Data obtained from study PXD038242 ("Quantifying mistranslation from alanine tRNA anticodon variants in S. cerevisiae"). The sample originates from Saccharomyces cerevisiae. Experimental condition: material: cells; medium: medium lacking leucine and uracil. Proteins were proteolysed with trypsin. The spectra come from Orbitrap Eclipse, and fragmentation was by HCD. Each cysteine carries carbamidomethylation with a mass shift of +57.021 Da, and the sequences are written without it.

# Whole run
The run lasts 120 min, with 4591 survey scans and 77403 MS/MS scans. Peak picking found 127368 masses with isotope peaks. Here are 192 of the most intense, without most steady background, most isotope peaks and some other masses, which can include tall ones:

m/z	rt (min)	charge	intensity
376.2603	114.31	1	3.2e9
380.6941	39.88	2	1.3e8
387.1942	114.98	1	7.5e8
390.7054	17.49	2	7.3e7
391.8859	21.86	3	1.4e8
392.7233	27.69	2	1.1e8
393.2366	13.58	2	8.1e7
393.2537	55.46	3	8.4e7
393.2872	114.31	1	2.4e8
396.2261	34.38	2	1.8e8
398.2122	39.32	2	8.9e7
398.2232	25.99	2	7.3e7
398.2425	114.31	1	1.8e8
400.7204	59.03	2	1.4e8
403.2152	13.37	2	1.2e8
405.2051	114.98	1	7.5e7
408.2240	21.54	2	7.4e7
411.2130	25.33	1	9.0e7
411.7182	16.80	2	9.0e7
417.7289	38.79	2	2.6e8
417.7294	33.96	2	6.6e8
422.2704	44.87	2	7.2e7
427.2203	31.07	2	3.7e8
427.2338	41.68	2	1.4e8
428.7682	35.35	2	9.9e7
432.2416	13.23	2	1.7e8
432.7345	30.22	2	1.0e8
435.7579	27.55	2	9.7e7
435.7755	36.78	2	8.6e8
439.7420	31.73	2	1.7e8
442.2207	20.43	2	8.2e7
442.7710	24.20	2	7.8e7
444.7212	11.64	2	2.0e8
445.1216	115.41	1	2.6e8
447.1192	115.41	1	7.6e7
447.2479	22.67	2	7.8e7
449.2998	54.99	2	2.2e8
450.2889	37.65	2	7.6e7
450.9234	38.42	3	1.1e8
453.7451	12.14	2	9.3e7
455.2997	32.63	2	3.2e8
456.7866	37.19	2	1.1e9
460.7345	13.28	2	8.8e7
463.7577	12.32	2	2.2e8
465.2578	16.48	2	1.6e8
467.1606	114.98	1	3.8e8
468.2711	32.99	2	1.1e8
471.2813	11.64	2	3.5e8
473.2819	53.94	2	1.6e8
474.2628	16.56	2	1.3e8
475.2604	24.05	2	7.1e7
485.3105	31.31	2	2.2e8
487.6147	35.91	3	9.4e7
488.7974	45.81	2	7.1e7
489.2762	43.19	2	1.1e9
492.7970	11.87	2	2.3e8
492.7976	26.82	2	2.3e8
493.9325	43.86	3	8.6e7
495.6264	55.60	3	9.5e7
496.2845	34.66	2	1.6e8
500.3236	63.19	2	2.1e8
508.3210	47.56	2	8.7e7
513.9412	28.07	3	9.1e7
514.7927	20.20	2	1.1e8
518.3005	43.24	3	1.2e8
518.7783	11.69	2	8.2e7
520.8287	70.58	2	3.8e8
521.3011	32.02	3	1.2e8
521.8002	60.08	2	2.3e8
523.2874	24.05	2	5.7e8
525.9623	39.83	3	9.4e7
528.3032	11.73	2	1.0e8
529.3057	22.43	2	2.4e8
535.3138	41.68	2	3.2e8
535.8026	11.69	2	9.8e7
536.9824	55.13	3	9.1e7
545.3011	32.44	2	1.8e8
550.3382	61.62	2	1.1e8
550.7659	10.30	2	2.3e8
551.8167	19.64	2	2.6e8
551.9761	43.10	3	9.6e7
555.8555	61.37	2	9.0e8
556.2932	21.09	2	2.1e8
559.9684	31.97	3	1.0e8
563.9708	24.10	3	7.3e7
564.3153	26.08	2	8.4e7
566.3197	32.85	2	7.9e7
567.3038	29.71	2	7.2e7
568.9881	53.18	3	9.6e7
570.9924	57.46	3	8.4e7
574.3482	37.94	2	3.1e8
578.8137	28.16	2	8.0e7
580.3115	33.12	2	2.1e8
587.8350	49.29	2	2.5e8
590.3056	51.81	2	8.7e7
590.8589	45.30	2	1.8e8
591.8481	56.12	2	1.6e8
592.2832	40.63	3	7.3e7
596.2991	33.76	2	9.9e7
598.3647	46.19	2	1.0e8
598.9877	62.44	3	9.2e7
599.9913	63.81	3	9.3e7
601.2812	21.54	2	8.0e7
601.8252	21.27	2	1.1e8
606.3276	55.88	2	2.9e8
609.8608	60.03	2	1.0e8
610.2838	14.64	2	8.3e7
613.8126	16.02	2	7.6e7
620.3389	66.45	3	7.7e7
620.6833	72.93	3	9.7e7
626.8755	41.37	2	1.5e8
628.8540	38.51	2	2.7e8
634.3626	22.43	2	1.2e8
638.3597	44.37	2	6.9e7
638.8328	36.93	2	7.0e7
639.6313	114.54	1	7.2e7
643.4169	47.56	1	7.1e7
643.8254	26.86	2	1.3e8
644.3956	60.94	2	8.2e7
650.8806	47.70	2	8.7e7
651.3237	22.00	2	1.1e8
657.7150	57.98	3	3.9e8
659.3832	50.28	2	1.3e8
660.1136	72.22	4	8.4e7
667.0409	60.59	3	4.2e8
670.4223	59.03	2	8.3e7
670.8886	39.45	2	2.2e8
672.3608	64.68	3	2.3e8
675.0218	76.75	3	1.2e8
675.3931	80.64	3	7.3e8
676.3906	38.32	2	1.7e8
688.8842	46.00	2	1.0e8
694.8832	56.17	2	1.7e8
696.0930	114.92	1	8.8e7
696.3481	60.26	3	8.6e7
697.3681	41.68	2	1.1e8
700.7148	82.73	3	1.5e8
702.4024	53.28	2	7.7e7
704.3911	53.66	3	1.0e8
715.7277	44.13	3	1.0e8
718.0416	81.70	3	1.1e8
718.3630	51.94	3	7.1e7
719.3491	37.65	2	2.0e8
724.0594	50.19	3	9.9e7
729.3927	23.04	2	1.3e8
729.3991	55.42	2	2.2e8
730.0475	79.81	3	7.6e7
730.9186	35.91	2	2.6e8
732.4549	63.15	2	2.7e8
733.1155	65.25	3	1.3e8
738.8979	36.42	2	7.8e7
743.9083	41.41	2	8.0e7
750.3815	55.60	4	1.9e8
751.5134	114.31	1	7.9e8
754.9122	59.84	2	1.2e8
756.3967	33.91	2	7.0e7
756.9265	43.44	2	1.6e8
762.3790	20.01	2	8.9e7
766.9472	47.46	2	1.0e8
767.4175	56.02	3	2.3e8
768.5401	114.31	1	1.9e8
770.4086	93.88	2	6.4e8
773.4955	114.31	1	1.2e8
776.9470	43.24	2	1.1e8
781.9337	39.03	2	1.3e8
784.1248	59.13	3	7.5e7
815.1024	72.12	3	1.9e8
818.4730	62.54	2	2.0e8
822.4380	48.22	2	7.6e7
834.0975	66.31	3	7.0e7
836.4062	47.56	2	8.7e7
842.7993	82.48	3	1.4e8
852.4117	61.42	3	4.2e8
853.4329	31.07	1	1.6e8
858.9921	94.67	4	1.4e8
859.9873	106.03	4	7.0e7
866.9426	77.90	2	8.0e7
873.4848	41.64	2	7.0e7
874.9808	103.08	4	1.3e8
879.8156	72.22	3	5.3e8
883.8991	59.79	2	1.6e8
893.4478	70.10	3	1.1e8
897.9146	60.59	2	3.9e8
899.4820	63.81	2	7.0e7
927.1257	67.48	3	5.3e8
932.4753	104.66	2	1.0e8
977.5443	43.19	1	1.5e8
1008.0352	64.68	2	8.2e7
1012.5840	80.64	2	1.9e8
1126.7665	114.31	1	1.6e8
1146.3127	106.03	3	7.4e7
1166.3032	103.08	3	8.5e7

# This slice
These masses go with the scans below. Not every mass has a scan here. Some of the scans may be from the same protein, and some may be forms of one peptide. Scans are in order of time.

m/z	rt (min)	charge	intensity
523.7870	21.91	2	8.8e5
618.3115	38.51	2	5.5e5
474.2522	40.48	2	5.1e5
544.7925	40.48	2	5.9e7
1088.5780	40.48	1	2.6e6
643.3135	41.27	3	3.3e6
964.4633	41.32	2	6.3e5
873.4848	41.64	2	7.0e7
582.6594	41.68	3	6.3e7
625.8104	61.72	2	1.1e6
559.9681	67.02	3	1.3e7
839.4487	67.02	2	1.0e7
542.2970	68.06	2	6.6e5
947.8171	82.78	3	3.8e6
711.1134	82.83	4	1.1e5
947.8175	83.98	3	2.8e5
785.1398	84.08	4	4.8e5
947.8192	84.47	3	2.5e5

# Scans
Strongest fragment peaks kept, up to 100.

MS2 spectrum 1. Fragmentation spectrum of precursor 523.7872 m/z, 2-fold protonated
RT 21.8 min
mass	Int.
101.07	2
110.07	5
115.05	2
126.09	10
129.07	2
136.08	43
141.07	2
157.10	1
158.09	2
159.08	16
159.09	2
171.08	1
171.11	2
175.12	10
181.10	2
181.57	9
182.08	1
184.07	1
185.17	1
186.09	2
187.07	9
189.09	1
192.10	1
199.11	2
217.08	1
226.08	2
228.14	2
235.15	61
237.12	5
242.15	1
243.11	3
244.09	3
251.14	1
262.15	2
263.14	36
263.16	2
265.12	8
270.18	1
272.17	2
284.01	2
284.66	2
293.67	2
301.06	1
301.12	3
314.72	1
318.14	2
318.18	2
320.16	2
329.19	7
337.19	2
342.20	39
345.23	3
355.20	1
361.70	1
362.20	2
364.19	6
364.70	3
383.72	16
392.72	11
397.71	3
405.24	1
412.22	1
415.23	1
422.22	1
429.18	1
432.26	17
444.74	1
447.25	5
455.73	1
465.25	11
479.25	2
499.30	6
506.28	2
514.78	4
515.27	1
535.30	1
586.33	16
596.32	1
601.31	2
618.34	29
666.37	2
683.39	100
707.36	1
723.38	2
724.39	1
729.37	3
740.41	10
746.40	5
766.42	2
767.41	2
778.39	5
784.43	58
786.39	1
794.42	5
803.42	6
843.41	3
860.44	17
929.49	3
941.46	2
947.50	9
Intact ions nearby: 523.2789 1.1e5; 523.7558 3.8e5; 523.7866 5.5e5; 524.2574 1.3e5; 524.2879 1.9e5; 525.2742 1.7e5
Sequence: VYTPSK(+42.01)GPR (firm, 99%)
From: 3-isopropylmalate dehydratase (LEU1, P07264)
Fragment annotation:
y6: 683.39
a2: 235.15
y7: 784.43
imm Y: 136.08
y6(2+): 342.20
b2: 263.14
y5: 586.33
y7-H2O(2+): 383.72
y7(2+): 392.72
y8-H2O(2+): 465.25
y1: 175.12
imm K(ac)-NH3: 126.09
y8: 947.50
YT internal: 265.12
y3: 329.19
b3: 364.19
y4: 499.30
YT-CO internal: 237.12
p-H2O(2+): 514.78
y8-H2O: 929.49
y7-NH3: 767.41
y5-H2O(2+): 284.66
y7-H2O: 766.42
y2: 272.17
TP internal: 199.11
TP-CO internal: 171.11
y5(2+): 293.67
TP-H2O internal: 181.10
y1-NH3: 158.09
K(+42.01)G internal: 228.14
PSK(+42.01)-H2O internal: 337.19
PSK(+42.01) internal: 355.20
PSK(+42.01)G internal: 412.22
p-NH3(2+): 515.27

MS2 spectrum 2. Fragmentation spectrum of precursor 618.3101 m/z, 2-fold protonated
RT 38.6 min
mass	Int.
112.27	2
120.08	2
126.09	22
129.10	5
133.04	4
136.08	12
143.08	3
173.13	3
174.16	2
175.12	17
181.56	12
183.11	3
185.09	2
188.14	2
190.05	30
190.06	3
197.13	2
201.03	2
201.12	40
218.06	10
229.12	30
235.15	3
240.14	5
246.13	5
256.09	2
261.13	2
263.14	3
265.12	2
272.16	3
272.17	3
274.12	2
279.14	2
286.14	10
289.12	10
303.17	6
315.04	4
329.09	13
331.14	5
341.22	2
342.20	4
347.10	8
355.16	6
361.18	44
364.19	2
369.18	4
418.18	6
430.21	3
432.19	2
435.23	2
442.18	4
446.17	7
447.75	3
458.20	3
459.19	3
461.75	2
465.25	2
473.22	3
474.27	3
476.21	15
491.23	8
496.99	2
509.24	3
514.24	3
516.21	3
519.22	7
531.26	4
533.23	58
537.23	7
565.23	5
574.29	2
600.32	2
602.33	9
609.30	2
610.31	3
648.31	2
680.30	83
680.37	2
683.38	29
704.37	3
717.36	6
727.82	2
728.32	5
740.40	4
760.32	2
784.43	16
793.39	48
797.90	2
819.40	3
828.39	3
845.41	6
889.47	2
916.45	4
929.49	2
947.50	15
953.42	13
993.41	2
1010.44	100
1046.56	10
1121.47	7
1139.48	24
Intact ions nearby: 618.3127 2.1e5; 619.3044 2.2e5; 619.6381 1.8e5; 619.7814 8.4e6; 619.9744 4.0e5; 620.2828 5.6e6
Relative to scan 1, the neutral mass is about 189.05 Da heavier. Recurring here: scan 1's y1, y2, y6, y6(2+), y7 and y8.
Sequence: (+42.01)-M(+15.99)VYTPSK(+42.01)GPR (firm, 99%)
From: 3-isopropylmalate dehydratase (LEU1, P07264)
Fragment annotation:
b1: 190.05
y6: 683.38
imm K(ac)-NH3: 126.09
y1: 175.12
y7: 784.43
y8: 947.50
imm Y: 136.08
y9: 1046.56
b2: 289.12
y6(2+): 342.20
y2: 272.17
y8-H2O: 929.49
y8-H2O(2+): 465.25
p-H2O(2+): 609.30
a2: 261.13

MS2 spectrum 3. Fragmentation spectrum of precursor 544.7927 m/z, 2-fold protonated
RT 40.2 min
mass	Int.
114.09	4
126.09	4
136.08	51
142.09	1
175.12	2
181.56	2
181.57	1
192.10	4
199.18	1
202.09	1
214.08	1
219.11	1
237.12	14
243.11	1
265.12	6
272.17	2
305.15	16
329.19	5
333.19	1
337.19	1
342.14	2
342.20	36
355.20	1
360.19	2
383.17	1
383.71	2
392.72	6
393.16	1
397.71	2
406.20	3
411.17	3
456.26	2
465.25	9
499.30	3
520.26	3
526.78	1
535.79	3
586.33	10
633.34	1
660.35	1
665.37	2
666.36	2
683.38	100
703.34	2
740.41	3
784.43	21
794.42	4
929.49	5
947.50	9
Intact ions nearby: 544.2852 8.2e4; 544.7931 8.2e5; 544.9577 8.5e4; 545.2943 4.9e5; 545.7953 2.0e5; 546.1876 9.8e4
Relative to scan 1, this peptide measures about 42.01 Da heavier. Shared peaks include scan 1's y3, y4, y5, y6, y6(2+), y7, y7(2+) and y8. Moved by the same mass: that scan's b2 to 305.15, b3 to 406.20.
Sequence: (+42.01)-VYTPSK(+42.01)GPR (firm, 99%)
From: 3-isopropylmalate dehydratase (LEU1, P07264)
Fragment annotation:
y6: 683.38
imm Y: 136.08
y6(2+): 342.20
y7: 784.43
b2: 305.15
YT-CO internal: 237.12
y5: 586.33
y8-H2O(2+): 465.25
y8: 947.50
YT internal: 265.12
y7(2+): 392.72
y3: 329.19
y8-H2O: 929.49
a1: 114.09
imm K(ac)-NH3: 126.09
p-H2O(2+): 535.79
y4: 499.30
b3: 406.20
y6-NH3: 666.36
y1: 175.12
y6-H2O: 665.37
y7-H2O(2+): 383.71
y2: 272.17
y6-H2O(2+): 333.19
b1: 142.09
PSK(+42.01)-H2O internal: 337.19
PSK(+42.01) internal: 355.20

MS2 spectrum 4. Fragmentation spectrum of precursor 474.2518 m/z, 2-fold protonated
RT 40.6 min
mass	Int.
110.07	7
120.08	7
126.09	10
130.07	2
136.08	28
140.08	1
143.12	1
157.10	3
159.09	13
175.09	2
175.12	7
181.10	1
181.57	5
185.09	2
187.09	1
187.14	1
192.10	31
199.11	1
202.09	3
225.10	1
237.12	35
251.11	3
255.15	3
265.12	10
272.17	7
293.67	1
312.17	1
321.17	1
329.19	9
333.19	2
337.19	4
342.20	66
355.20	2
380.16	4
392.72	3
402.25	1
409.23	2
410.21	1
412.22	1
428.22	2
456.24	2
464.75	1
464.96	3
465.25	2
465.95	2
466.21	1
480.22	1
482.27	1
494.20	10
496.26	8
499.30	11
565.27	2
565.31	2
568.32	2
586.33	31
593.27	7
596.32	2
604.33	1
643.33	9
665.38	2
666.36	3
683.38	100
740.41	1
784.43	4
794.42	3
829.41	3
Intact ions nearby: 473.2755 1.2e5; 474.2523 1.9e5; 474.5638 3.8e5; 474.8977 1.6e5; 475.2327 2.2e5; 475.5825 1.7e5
Relative to scan 1, the neutral mass is about 99.07 Da lighter. The peaks in common include that scan's y3, y4, y5, y5(2+), y6, y6(2+), y7 and y7(2+). Moved by the same mass: that scan's b3 to 265.12 (b2 here).
Sequence: YTPSK(+42.01)GPR (firm, 99%)
From: 3-isopropylmalate dehydratase (LEU1, P07264)
Fragment annotation:
y6: 683.38
y6(2+): 342.20
a2: 237.12
y5: 586.33
imm Y: 136.08
y4: 499.30
b2: 265.12
imm K(ac)-NH3: 126.09
y3: 329.19
y1: 175.12
y2: 272.17
PSK(+42.01)-H2O internal: 337.19
y7: 784.43
y6-NH3: 666.36
y2-NH3: 255.15
PS-CO internal: 157.10
y7(2+): 392.72
PS internal: 185.09
y5-H2O: 568.32
y6-H2O: 665.38
p-H2O(2+): 465.25
y6-H2O(2+): 333.19
PSK(+42.01) internal: 355.20
TPSK(+42.01) internal: 456.24
PSK(+42.01)G internal: 412.22
y3-NH3: 312.17
TP internal: 199.11
TP-H2O internal: 181.10
y5(2+): 293.67
y4-NH3: 482.27
imm K(ac): 143.12

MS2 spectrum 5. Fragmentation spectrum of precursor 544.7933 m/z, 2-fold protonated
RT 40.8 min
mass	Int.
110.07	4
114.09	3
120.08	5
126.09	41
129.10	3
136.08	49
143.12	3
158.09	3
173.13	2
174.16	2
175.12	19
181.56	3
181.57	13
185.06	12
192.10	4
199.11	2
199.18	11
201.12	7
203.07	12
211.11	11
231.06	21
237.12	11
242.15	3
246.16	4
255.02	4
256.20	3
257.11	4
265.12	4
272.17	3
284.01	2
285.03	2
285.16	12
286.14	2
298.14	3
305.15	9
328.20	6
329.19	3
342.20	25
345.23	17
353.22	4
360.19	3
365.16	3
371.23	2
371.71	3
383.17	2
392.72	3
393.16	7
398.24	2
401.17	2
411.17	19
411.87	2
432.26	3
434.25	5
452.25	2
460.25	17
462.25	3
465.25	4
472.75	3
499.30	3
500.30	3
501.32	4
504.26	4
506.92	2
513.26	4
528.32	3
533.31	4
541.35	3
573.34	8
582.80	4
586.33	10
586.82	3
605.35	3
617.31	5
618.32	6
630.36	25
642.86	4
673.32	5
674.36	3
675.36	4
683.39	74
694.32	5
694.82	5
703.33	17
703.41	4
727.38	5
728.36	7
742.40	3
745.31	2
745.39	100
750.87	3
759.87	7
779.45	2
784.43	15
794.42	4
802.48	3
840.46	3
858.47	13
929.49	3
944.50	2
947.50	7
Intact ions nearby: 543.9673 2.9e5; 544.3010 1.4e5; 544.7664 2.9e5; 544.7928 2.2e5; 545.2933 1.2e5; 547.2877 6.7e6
Same precursor as scan 3. The peaks in common include scan 3's y2, y3, y4, y6, y6(2+), y7, y7(2+) and y8.
Sequence: (+42.01)-VYTPSK(+42.01)GPR (firm, 99%)
From: 3-isopropylmalate dehydratase (LEU1, P07264)
Fragment annotation:
y6: 683.39
imm Y: 136.08
imm K(ac)-NH3: 126.09
y6(2+): 342.20
y1: 175.12
y7: 784.43
y5-NH3(2+): 285.16
b2: 305.15
y8: 947.50
y8-H2O(2+): 465.25
a1: 114.09
y3: 329.19
y7(2+): 392.72
y4: 499.30
y2: 272.17
y8-H2O: 929.49
imm K(ac): 143.12
y1-NH3: 158.09
TPS internal: 286.14

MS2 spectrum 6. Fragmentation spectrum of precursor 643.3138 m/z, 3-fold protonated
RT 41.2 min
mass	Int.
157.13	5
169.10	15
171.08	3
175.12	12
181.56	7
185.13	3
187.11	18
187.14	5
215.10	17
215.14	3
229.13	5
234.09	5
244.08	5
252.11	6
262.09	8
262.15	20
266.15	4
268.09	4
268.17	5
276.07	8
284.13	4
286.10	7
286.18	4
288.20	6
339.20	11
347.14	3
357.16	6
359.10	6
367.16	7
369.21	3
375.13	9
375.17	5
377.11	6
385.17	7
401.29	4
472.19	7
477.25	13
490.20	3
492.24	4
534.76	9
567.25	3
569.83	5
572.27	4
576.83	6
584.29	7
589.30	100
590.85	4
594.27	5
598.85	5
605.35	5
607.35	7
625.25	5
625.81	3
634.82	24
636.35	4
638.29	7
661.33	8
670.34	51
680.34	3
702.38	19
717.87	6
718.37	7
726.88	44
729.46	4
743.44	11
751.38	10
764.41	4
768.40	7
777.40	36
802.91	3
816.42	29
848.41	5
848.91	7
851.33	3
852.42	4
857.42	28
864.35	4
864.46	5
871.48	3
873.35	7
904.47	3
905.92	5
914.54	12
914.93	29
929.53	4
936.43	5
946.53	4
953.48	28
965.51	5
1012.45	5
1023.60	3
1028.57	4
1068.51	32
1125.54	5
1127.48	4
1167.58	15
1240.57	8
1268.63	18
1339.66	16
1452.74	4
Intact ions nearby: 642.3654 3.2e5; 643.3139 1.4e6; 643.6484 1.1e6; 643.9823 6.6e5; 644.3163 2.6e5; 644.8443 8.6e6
Sequence: VDCTLATVDHNIPTESR (firm, 99%)
From: 3-isopropylmalate dehydratase (LEU1, P07264)
Fragment annotation:
y5: 589.30
y12(2+): 670.34
y13(2+): 726.88
y14(2+): 777.40
y9: 1068.51
y16(2+): 914.93
y7: 816.42
y15(2+): 857.42
y8: 953.48
y11(2+): 634.82
y2: 262.15
y6: 702.38
a2: 187.11
y11: 1268.63
b2: 215.10
y12: 1339.66
y10: 1167.58
y8(2+): 477.25
y1: 175.12
b3: 375.13
y9(2+): 534.76
y12-H2O(2+): 661.33
CT internal: 262.09
DC internal: 276.07
y10(2+): 584.29
y13-NH3(2+): 718.37
y15-NH3(2+): 848.91
y14-H2O(2+): 768.40
DCT-H2O internal: 359.10
HN internal: 252.11
y13-H2O(2+): 717.87
DCT internal: 377.11
CTL-H2O internal: 357.16
LA-CO internal: 157.13
CTL internal: 375.17
CT-H2O internal: 244.08
y16-H2O(2+): 905.92
TLA-H2O internal: 268.17
TL-CO internal: 187.14
y15-H2O(2+): 848.41
CT-CO internal: 234.09
TLA internal: 286.18
y5-NH3: 572.27
y4: 492.24
y13: 1452.74
TL internal: 215.14
y11-H2O(2+): 625.81
DCTL internal: 490.20
a3: 347.14
LA internal: 185.13

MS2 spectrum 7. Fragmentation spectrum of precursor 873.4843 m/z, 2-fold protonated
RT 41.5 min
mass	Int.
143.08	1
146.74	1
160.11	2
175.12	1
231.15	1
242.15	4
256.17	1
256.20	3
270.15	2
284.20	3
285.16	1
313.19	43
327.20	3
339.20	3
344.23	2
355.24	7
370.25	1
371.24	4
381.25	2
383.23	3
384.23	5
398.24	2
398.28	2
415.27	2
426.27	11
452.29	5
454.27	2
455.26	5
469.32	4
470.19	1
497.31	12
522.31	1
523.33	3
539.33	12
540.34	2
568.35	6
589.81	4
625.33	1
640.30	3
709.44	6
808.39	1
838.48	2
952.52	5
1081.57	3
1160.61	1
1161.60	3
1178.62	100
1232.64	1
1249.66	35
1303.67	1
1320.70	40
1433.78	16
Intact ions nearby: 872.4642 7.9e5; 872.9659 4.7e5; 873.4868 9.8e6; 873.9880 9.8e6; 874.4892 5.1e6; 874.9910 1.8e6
Sequence: AAK(+42.01)LAAPENEK(+42.01)PAPVR (good, 90%)
From: Small ribosomal subunit protein uS19 (RPS15, Q01855)
Fragment annotation:
y10: 1178.62
b3: 313.19
y12: 1320.70
y11: 1249.66
y13: 1433.78
b5: 497.31
y5: 539.33
b4: 426.27
AK(+42.01)L internal: 355.24
y6: 709.44
b6: 568.35
y8: 952.52
y3: 371.24
AK(+42.01) internal: 242.15
a5: 469.32
y10(2+): 589.81
K(+42.01)PA internal: 339.20
K(+42.01)L-CO internal: 256.20
y10-NH3: 1161.60
PENEK(+42.01) internal: 640.30
K(+42.01)L internal: 284.20
y9: 1081.57
y7: 838.48
a4: 398.28
b2: 143.08
y1: 175.12
y11(2+): 625.33
LAA internal: 256.17
y5-NH3: 522.31
y11-NH3: 1232.64
y10-H2O: 1160.61
y12-NH3: 1303.67
PENE internal: 470.19

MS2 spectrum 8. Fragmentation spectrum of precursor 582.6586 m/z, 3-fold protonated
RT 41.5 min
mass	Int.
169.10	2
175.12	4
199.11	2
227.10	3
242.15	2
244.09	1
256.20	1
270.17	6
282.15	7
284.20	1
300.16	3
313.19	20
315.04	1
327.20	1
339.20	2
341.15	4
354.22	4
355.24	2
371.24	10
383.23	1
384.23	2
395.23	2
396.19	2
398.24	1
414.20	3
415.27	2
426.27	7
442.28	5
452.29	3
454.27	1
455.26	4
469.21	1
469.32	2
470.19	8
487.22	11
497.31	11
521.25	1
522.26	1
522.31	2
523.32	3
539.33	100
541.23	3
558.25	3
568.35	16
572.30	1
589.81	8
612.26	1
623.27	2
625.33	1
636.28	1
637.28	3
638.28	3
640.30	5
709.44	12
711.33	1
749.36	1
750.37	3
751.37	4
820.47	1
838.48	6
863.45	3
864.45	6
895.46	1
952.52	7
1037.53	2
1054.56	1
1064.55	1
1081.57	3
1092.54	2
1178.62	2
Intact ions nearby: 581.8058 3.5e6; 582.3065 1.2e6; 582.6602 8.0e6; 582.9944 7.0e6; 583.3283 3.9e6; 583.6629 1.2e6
Same neutral mass as scan 7, in a different charge state and at about the same time. Recurring here: scan 7's y5, y6, y7, y8, y9, y10, y10(2+) and y11(2+).
Sequence: AAK(+42.01)LAAPENEK(+42.01)PAPVR (good, 90%)
From: Small ribosomal subunit protein uS19 (RPS15, Q01855)
Fragment annotation:
y5: 539.33
b3: 313.19
b6: 568.35
y6: 709.44
b5: 497.31
y3: 371.24
PENE internal: 470.19
y10(2+): 589.81
y8: 952.52
b4: 426.27
EK(+42.01)-H2O internal: 282.15
y5(2+): 270.17
y7: 838.48
PENEK(+42.01) internal: 640.30
y4: 442.28
y3-NH3: 354.22
PEN internal: 341.15
y1: 175.12
PE internal: 227.10
EK(+42.01) internal: 300.16
y9: 1081.57
NEK(+42.01) internal: 414.20
y5-NH3: 522.31
b10: 1037.53
AK(+42.01)L internal: 355.24
y10: 1178.62
PE-CO internal: 199.11
a5: 469.32
K(+42.01)PA internal: 339.20
AP internal: 169.10
AK(+42.01) internal: 242.15
NEK(+42.01)-H2O internal: 396.19
K(+42.01)L-CO internal: 256.20
EN internal: 244.09
y9-NH3: 1064.55
K(+42.01)L internal: 284.20
y7-H2O: 820.47
y11(2+): 625.33

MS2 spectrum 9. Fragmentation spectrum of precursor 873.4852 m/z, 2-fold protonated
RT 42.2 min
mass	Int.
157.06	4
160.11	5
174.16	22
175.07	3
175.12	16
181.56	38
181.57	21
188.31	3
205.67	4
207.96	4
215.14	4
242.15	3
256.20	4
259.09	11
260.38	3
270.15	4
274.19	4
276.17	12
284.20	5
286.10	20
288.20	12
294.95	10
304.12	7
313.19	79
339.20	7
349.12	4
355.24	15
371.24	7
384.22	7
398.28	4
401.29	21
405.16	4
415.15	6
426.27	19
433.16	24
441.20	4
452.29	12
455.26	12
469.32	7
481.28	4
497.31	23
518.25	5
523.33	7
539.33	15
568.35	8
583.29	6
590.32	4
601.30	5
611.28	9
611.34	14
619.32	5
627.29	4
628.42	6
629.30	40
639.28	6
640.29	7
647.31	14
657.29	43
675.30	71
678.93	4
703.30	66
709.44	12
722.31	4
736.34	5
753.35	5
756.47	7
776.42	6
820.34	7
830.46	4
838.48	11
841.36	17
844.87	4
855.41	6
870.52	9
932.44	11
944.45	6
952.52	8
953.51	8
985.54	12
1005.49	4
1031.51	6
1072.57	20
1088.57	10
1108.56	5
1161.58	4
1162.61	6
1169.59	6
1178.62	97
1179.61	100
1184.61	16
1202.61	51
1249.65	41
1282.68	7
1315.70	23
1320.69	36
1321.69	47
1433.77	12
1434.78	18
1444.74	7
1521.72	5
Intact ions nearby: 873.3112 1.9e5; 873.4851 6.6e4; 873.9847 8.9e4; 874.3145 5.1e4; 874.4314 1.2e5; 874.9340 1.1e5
Same precursor as scan 7. Shared peaks include scan 7's y5, y6, y7, y8, y10, y11, y12 and y13.
Sequence: AAK(+42.01)LAAPENEK(+42.01)PAPVR (good, 90%)
From: Small ribosomal subunit protein uS19 (RPS15, Q01855)
Fragment annotation:
y10 13C: 1179.61
y10: 1178.62
b3: 313.19
y12 13C: 1321.69
y11: 1249.65
y12: 1320.69
b5: 497.31
b4: 426.27
y13 13C: 1434.78
y1: 175.12
y5: 539.33
AK(+42.01)L internal: 355.24
y6: 709.44
y13: 1433.77
y7: 838.48
y8: 952.52
b6: 568.35
a5: 469.32
K(+42.01)PA internal: 339.20
y3: 371.24
b8-H2O: 776.42
y2: 274.19
a4: 398.28

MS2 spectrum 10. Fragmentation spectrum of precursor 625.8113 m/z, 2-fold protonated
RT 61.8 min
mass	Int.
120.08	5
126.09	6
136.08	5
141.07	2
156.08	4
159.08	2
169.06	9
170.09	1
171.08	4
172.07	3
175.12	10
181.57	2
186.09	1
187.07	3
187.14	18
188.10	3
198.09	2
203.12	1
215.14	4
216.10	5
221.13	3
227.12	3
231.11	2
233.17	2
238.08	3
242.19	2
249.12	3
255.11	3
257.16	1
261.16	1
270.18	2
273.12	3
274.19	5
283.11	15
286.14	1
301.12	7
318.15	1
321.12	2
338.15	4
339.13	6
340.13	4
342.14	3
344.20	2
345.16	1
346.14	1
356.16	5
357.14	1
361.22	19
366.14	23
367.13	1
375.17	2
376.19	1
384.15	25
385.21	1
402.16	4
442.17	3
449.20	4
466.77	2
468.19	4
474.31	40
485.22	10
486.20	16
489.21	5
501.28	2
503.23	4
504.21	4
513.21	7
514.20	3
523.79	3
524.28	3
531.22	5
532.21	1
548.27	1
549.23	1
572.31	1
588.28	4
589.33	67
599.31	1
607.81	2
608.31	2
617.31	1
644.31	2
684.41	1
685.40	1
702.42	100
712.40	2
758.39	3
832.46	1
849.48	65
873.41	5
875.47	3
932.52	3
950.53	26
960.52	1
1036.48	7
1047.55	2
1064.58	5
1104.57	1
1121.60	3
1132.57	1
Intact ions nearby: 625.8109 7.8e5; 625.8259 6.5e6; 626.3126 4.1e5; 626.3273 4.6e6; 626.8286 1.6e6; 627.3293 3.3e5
Sequence: TLYDK(+42.01)VFDAH (good, 90%)
From: 3-isopropylmalate dehydratase (LEU1, P07264)
Fragment annotation:
a2: 187.14
y8: 1036.48
imm K(ac)-NH3: 126.09
y4: 489.21
imm F: 120.08
y7: 873.41
imm Y: 136.08
b2: 215.14
y5: 588.28
y1: 156.08
y2: 227.12
y3: 342.14
y6: 758.39
b9(2+): 548.27

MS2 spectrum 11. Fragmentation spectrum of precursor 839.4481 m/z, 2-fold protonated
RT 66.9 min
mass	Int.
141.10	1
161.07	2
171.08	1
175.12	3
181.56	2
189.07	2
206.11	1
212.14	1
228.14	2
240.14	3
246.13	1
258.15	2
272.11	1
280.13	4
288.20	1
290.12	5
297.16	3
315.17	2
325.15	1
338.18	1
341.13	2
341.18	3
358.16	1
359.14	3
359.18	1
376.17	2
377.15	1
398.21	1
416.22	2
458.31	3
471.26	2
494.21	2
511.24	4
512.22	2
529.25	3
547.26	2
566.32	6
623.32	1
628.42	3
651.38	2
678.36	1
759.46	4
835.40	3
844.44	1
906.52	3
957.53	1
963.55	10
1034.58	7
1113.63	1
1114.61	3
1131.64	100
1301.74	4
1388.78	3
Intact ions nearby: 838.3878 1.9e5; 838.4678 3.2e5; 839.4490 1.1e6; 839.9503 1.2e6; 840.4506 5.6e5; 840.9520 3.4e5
Sequence: GMTSK(+42.01)PAGFMK(+42.01)K(+42.01)LR (good, 90%)
From: Small ribosomal subunit protein uS19 (RPS15, Q01855)
Fragment annotation:
y9: 1131.64
y7: 963.55
y8: 1034.58
y9(2+): 566.32
b3: 290.12
y5: 759.46
y10: 1301.74
b5-H2O: 529.25
b4-H2O: 359.14
y1: 175.12
y9-NH3: 1114.61
y11: 1388.78
y6: 906.52
SK(+42.01)-H2O internal: 240.14
y3: 458.31
y4: 628.42
SK(+42.01) internal: 258.15
y10(2+): 651.38
b2: 189.07
a2: 161.07
b5: 547.26
y2: 288.20
b3-H2O: 272.11
b4: 377.15

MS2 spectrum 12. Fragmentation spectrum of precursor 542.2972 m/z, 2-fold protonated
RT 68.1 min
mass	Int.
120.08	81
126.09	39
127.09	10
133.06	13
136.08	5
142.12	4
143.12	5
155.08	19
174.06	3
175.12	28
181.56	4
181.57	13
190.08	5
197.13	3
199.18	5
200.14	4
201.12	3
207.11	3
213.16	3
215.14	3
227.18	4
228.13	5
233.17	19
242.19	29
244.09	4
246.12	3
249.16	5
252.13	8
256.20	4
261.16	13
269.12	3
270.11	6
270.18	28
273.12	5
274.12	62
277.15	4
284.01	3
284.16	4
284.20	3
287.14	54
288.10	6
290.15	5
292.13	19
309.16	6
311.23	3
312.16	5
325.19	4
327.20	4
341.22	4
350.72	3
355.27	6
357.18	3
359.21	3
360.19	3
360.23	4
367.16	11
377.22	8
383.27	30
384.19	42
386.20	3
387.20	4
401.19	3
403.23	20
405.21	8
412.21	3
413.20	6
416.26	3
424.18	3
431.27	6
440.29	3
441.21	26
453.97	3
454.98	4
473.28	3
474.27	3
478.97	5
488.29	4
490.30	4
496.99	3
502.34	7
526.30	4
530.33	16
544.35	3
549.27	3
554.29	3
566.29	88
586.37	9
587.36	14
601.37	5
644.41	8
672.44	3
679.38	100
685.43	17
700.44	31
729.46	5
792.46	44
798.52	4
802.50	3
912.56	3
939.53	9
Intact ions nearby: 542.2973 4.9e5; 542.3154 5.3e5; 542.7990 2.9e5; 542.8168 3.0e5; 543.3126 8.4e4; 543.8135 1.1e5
Sequence: GSFLLYIDR (firm, 99%)
From: 3-isopropylmalate dehydratase (LEU1, P07264)
Fragment annotation:
y5: 679.38
y4: 566.29
imm F: 120.08
b3-H2O: 274.12
y6: 792.46
y1: 175.12
y3: 403.23
b3: 292.13
FL-CO internal: 233.17
FL internal: 261.16
y7: 939.53
a4: 377.22
b4: 405.21
y2-NH3: 273.12
y2: 290.15
LY-CO internal: 249.16
LL-CO internal: 199.18
imm Y: 136.08
LY internal: 277.15
LL internal: 227.18
b4-H2O: 387.20
y3-NH3: 386.20
y4-NH3: 549.27

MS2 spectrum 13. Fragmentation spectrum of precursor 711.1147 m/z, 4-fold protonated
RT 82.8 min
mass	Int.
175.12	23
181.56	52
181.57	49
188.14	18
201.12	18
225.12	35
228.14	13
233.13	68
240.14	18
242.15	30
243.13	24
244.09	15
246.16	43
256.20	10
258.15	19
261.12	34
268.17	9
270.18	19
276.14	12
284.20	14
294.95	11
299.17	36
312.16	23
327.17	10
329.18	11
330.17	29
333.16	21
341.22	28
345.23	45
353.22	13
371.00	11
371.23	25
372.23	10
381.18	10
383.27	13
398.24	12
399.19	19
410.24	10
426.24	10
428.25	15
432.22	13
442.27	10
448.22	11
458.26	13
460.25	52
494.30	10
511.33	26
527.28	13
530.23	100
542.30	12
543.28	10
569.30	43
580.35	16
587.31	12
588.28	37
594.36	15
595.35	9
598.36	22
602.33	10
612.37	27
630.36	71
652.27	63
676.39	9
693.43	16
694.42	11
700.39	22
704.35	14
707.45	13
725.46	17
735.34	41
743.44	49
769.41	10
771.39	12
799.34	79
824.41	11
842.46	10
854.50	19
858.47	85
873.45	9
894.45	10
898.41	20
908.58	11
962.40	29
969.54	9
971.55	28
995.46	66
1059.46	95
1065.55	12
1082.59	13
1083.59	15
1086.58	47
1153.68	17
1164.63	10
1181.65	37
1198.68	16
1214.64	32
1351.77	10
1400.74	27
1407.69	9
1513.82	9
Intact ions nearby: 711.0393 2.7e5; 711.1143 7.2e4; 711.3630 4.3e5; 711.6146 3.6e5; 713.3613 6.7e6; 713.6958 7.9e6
Sequence: LQVK(+42.01)TLENNVK(+42.01)QFGVPYFGM(+15.99)SDAR (good, 85%)
From: 3-isopropylmalate dehydratase (LEU1, P07264)
Fragment annotation:
y9(2+): 530.23
y9: 1059.46
y7: 799.34
y9-CH4SO: 995.46
y6: 652.27
b18-H2O(2+): 1086.58
y2: 246.16
y7-CH4SO: 735.34
y6-CH4SO: 588.28
b10: 1181.65
b2-NH3: 225.12
b2: 242.15
y8: 962.40
b3: 341.22
b5: 612.37
b4: 511.33
VK(+42.01)T internal: 371.23
y1: 175.12
QFG internal: 333.16
y8-CH4SO: 898.41
b7: 854.50
b6: 725.46
b5-H2O: 594.36
b9 13C: 1083.59
QFGV internal: 432.22
b9: 1082.59
VK(+42.01)T-H2O internal: 353.22
b6-H2O: 707.45
b9-NH3: 1065.55
QVK(+42.01) internal: 398.24
y4: 448.22
b4-NH3: 494.30
b11: 1351.77
b14(2+): 842.46
b10-NH3: 1164.63
b5-NH3: 595.35
b11(2+): 676.39

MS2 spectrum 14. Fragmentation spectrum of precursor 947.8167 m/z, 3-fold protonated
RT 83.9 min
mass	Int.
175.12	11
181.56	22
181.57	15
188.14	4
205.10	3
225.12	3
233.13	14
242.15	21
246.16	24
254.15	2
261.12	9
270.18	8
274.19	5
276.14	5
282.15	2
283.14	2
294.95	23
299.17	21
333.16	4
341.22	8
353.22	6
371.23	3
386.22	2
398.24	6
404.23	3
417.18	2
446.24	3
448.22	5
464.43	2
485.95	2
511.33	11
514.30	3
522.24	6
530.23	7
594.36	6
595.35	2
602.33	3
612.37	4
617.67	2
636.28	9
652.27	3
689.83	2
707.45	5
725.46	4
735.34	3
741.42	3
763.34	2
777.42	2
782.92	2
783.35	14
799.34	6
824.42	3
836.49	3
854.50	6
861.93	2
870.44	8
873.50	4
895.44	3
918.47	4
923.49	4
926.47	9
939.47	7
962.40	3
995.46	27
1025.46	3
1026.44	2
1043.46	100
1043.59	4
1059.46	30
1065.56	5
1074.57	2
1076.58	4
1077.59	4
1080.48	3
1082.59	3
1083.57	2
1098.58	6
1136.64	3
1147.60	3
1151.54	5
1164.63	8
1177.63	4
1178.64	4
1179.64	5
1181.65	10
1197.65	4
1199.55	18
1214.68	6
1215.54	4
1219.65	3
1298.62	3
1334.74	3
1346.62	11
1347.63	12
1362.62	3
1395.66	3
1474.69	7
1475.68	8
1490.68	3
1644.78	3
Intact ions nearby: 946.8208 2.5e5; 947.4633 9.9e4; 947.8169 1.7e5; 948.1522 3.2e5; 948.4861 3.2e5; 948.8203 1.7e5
The same neutral mass as scan 13, in a different charge state. The peaks in common include that scan's y1, y2, y4, y6, y7, y8, y9 and y9(2+).
Sequence: LQVK(+42.01)TLENNVK(+42.01)QFGVPYFGM(+15.99)SDAR (good, 90%)
From: 3-isopropylmalate dehydratase (LEU1, P07264)
Fragment annotation:
y9: 1059.46
y9-CH4SO: 995.46
y2: 246.16
b2: 242.15
b4: 511.33
y1: 175.12
b10: 1181.65
b10-NH3: 1164.63
b3: 341.22
y9(2+): 530.23
QVK(+42.01) internal: 398.24
b7: 854.50
y7: 799.34
b5-H2O: 594.36
VK(+42.01)T-H2O internal: 353.22
b9-NH3: 1065.56
y11-CH4SO: 1151.54
b6-H2O: 707.45
y4: 448.22
QFG internal: 333.16
b6: 725.46
b5: 612.37
y11: 1215.54
b7-H2O: 836.49
y7-CH4SO: 735.34
y12-CH4SO: 1298.62
y6: 652.27
b2-NH3: 225.12
b11-NH3: 1334.74
b9: 1082.59
K(+42.01)QF internal: 446.24
y13: 1490.68
y8: 962.40
y12: 1362.62
VK(+42.01)T internal: 371.23
b5-NH3: 595.35
GVP internal: 254.15

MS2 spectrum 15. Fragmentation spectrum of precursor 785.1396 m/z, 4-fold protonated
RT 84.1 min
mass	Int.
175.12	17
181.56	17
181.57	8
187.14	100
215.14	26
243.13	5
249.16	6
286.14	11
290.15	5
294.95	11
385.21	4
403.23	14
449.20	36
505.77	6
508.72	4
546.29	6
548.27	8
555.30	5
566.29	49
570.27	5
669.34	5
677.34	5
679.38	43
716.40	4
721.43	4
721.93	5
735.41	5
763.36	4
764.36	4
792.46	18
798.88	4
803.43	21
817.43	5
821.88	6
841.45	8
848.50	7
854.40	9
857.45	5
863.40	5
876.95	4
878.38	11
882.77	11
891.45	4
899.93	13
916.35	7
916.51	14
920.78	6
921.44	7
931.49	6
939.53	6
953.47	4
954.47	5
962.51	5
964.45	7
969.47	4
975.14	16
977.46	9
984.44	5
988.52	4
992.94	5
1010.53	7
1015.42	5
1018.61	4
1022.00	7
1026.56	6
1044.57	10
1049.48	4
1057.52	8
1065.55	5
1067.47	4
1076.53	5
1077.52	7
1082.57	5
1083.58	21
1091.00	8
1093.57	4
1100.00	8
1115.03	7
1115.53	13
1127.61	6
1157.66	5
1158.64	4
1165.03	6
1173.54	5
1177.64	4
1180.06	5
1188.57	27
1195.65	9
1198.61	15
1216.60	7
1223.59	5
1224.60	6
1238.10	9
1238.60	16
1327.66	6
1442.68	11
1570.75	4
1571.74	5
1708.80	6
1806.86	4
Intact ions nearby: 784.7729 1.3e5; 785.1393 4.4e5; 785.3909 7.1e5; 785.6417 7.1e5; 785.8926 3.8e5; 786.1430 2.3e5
Sequence: TLYDK(+43.01)VFDAHVVHQDENGSFLLYIDR (speculative, 35%)
From: 3-isopropylmalate dehydratase (LEU1, P07264), if the peptide is right
Fragment annotation:
a2: 187.14
y4: 566.29
y5: 679.38
b2: 215.14
y9: 1083.58
y6: 792.46
y1: 175.12
y24(3+): 975.14
y3: 403.23
b19(2+): 1100.00
b19-H2O(2+): 1091.00
y23(3+): 920.78
y7: 939.53
b20-NH3(2+): 1165.03
y8: 1026.56
y2: 290.15
b20(2+): 1173.54

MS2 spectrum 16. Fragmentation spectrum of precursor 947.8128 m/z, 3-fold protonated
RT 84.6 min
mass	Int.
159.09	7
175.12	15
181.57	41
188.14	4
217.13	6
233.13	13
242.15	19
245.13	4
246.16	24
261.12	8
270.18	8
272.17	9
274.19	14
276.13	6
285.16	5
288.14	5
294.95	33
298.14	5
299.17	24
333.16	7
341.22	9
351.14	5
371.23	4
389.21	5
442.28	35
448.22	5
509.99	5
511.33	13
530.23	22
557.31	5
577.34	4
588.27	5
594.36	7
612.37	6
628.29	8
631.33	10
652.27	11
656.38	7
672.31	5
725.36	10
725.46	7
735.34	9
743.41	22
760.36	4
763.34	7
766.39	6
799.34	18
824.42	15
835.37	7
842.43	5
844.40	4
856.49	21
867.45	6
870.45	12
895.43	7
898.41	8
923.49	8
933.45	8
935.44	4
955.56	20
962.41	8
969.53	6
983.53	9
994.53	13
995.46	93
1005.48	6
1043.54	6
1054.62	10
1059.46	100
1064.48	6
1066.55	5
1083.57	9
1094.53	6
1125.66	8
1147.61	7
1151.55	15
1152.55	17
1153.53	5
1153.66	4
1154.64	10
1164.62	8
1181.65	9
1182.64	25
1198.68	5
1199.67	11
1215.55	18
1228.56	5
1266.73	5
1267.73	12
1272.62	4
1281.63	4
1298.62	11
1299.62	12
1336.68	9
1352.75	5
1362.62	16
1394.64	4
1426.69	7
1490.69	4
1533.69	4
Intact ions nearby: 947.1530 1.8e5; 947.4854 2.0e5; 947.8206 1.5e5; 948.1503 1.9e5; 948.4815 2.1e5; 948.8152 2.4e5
Same precursor as scan 14. Shared peaks include that scan's y6, y7, y8, y9, y9(2+), y11, y12 and y13.
Sequence: LQVK(+42.01)TLENNVK(+42.01)QFGVPYFGM(+15.99)SDAR (good, 90%)
From: 3-isopropylmalate dehydratase (LEU1, P07264)
Fragment annotation:
y9: 1059.46
y9-CH4SO: 995.46
y2: 246.16
y9(2+): 530.23
b2: 242.15
y7: 799.34
y11: 1215.55
y11-CH4SO 13C: 1152.55
y12: 1362.62
y11-CH4SO: 1151.55
y1: 175.12
b4: 511.33
y12-CH4SO 13C: 1299.62
y12-CH4SO: 1298.62
y6: 652.27
b10: 1181.65
y7-CH4SO: 735.34
b3: 341.22
y8: 962.41
b10-NH3: 1164.62
y8-CH4SO: 898.41
b5-H2O: 594.36
b6: 725.46
QFG internal: 333.16
b5: 612.37
y10-CH4SO: 1094.53
y6-CH4SO: 588.27
y4: 448.22
a10: 1153.66
y13: 1490.69
VK(+42.01)T internal: 371.23

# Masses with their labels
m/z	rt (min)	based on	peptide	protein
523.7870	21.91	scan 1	VYTPSK(+42.01)GPR	LEU1
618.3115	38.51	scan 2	(+42.01)-M(+15.99)VYTPSK(+42.01)GPR	LEU1
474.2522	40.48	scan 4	YTPSK(+42.01)GPR	LEU1
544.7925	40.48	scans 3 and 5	(+42.01)-VYTPSK(+42.01)GPR	LEU1
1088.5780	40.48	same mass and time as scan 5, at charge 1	(+42.01)-VYTPSK(+42.01)GPR	LEU1
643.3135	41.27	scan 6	VDCTLATVDHNIPTESR	LEU1
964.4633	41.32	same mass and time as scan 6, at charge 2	VDCTLATVDHNIPTESR	LEU1
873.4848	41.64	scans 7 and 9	AAK(+42.01)LAAPENEK(+42.01)PAPVR	RPS15
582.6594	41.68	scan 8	AAK(+42.01)LAAPENEK(+42.01)PAPVR	RPS15
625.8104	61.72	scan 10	TLYDK(+42.01)VFDAH	LEU1
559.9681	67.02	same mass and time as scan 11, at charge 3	GMTSK(+42.01)PAGFMK(+42.01)K(+42.01)LR	RPS15
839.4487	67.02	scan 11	GMTSK(+42.01)PAGFMK(+42.01)K(+42.01)LR	RPS15
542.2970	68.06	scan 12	GSFLLYIDR	LEU1
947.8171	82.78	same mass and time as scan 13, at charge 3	LQVK(+42.01)TLENNVK(+42.01)QFGVPYFGM(+15.99)SDAR	LEU1
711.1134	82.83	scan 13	LQVK(+42.01)TLENNVK(+42.01)QFGVPYFGM(+15.99)SDAR	LEU1
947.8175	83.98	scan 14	LQVK(+42.01)TLENNVK(+42.01)QFGVPYFGM(+15.99)SDAR	LEU1
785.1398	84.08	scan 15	TLYDK(+43.01)VFDAHVVHQDENGSFLLYIDR (only a guess)	LEU1, if the peptide is right
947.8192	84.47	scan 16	LQVK(+42.01)TLENNVK(+42.01)QFGVPYFGM(+15.99)SDAR	LEU1

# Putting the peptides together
- Scans 1, 2, 3, 4, 5, 6, 10, 12, 13, 14 and 16: 7 peptides of 3-isopropylmalate dehydratase (LEU1, P07264). These scans cover residues 1-20, 28-36, 61-77 and 94-117 of its 779 residues. Scan 15 may belong here too.
- Scans 7, 8, 9 and 11: 2 peptides of Small ribosomal subunit protein uS19 (RPS15, Q01855). These scans cover residues 48-77 of its 142 residues.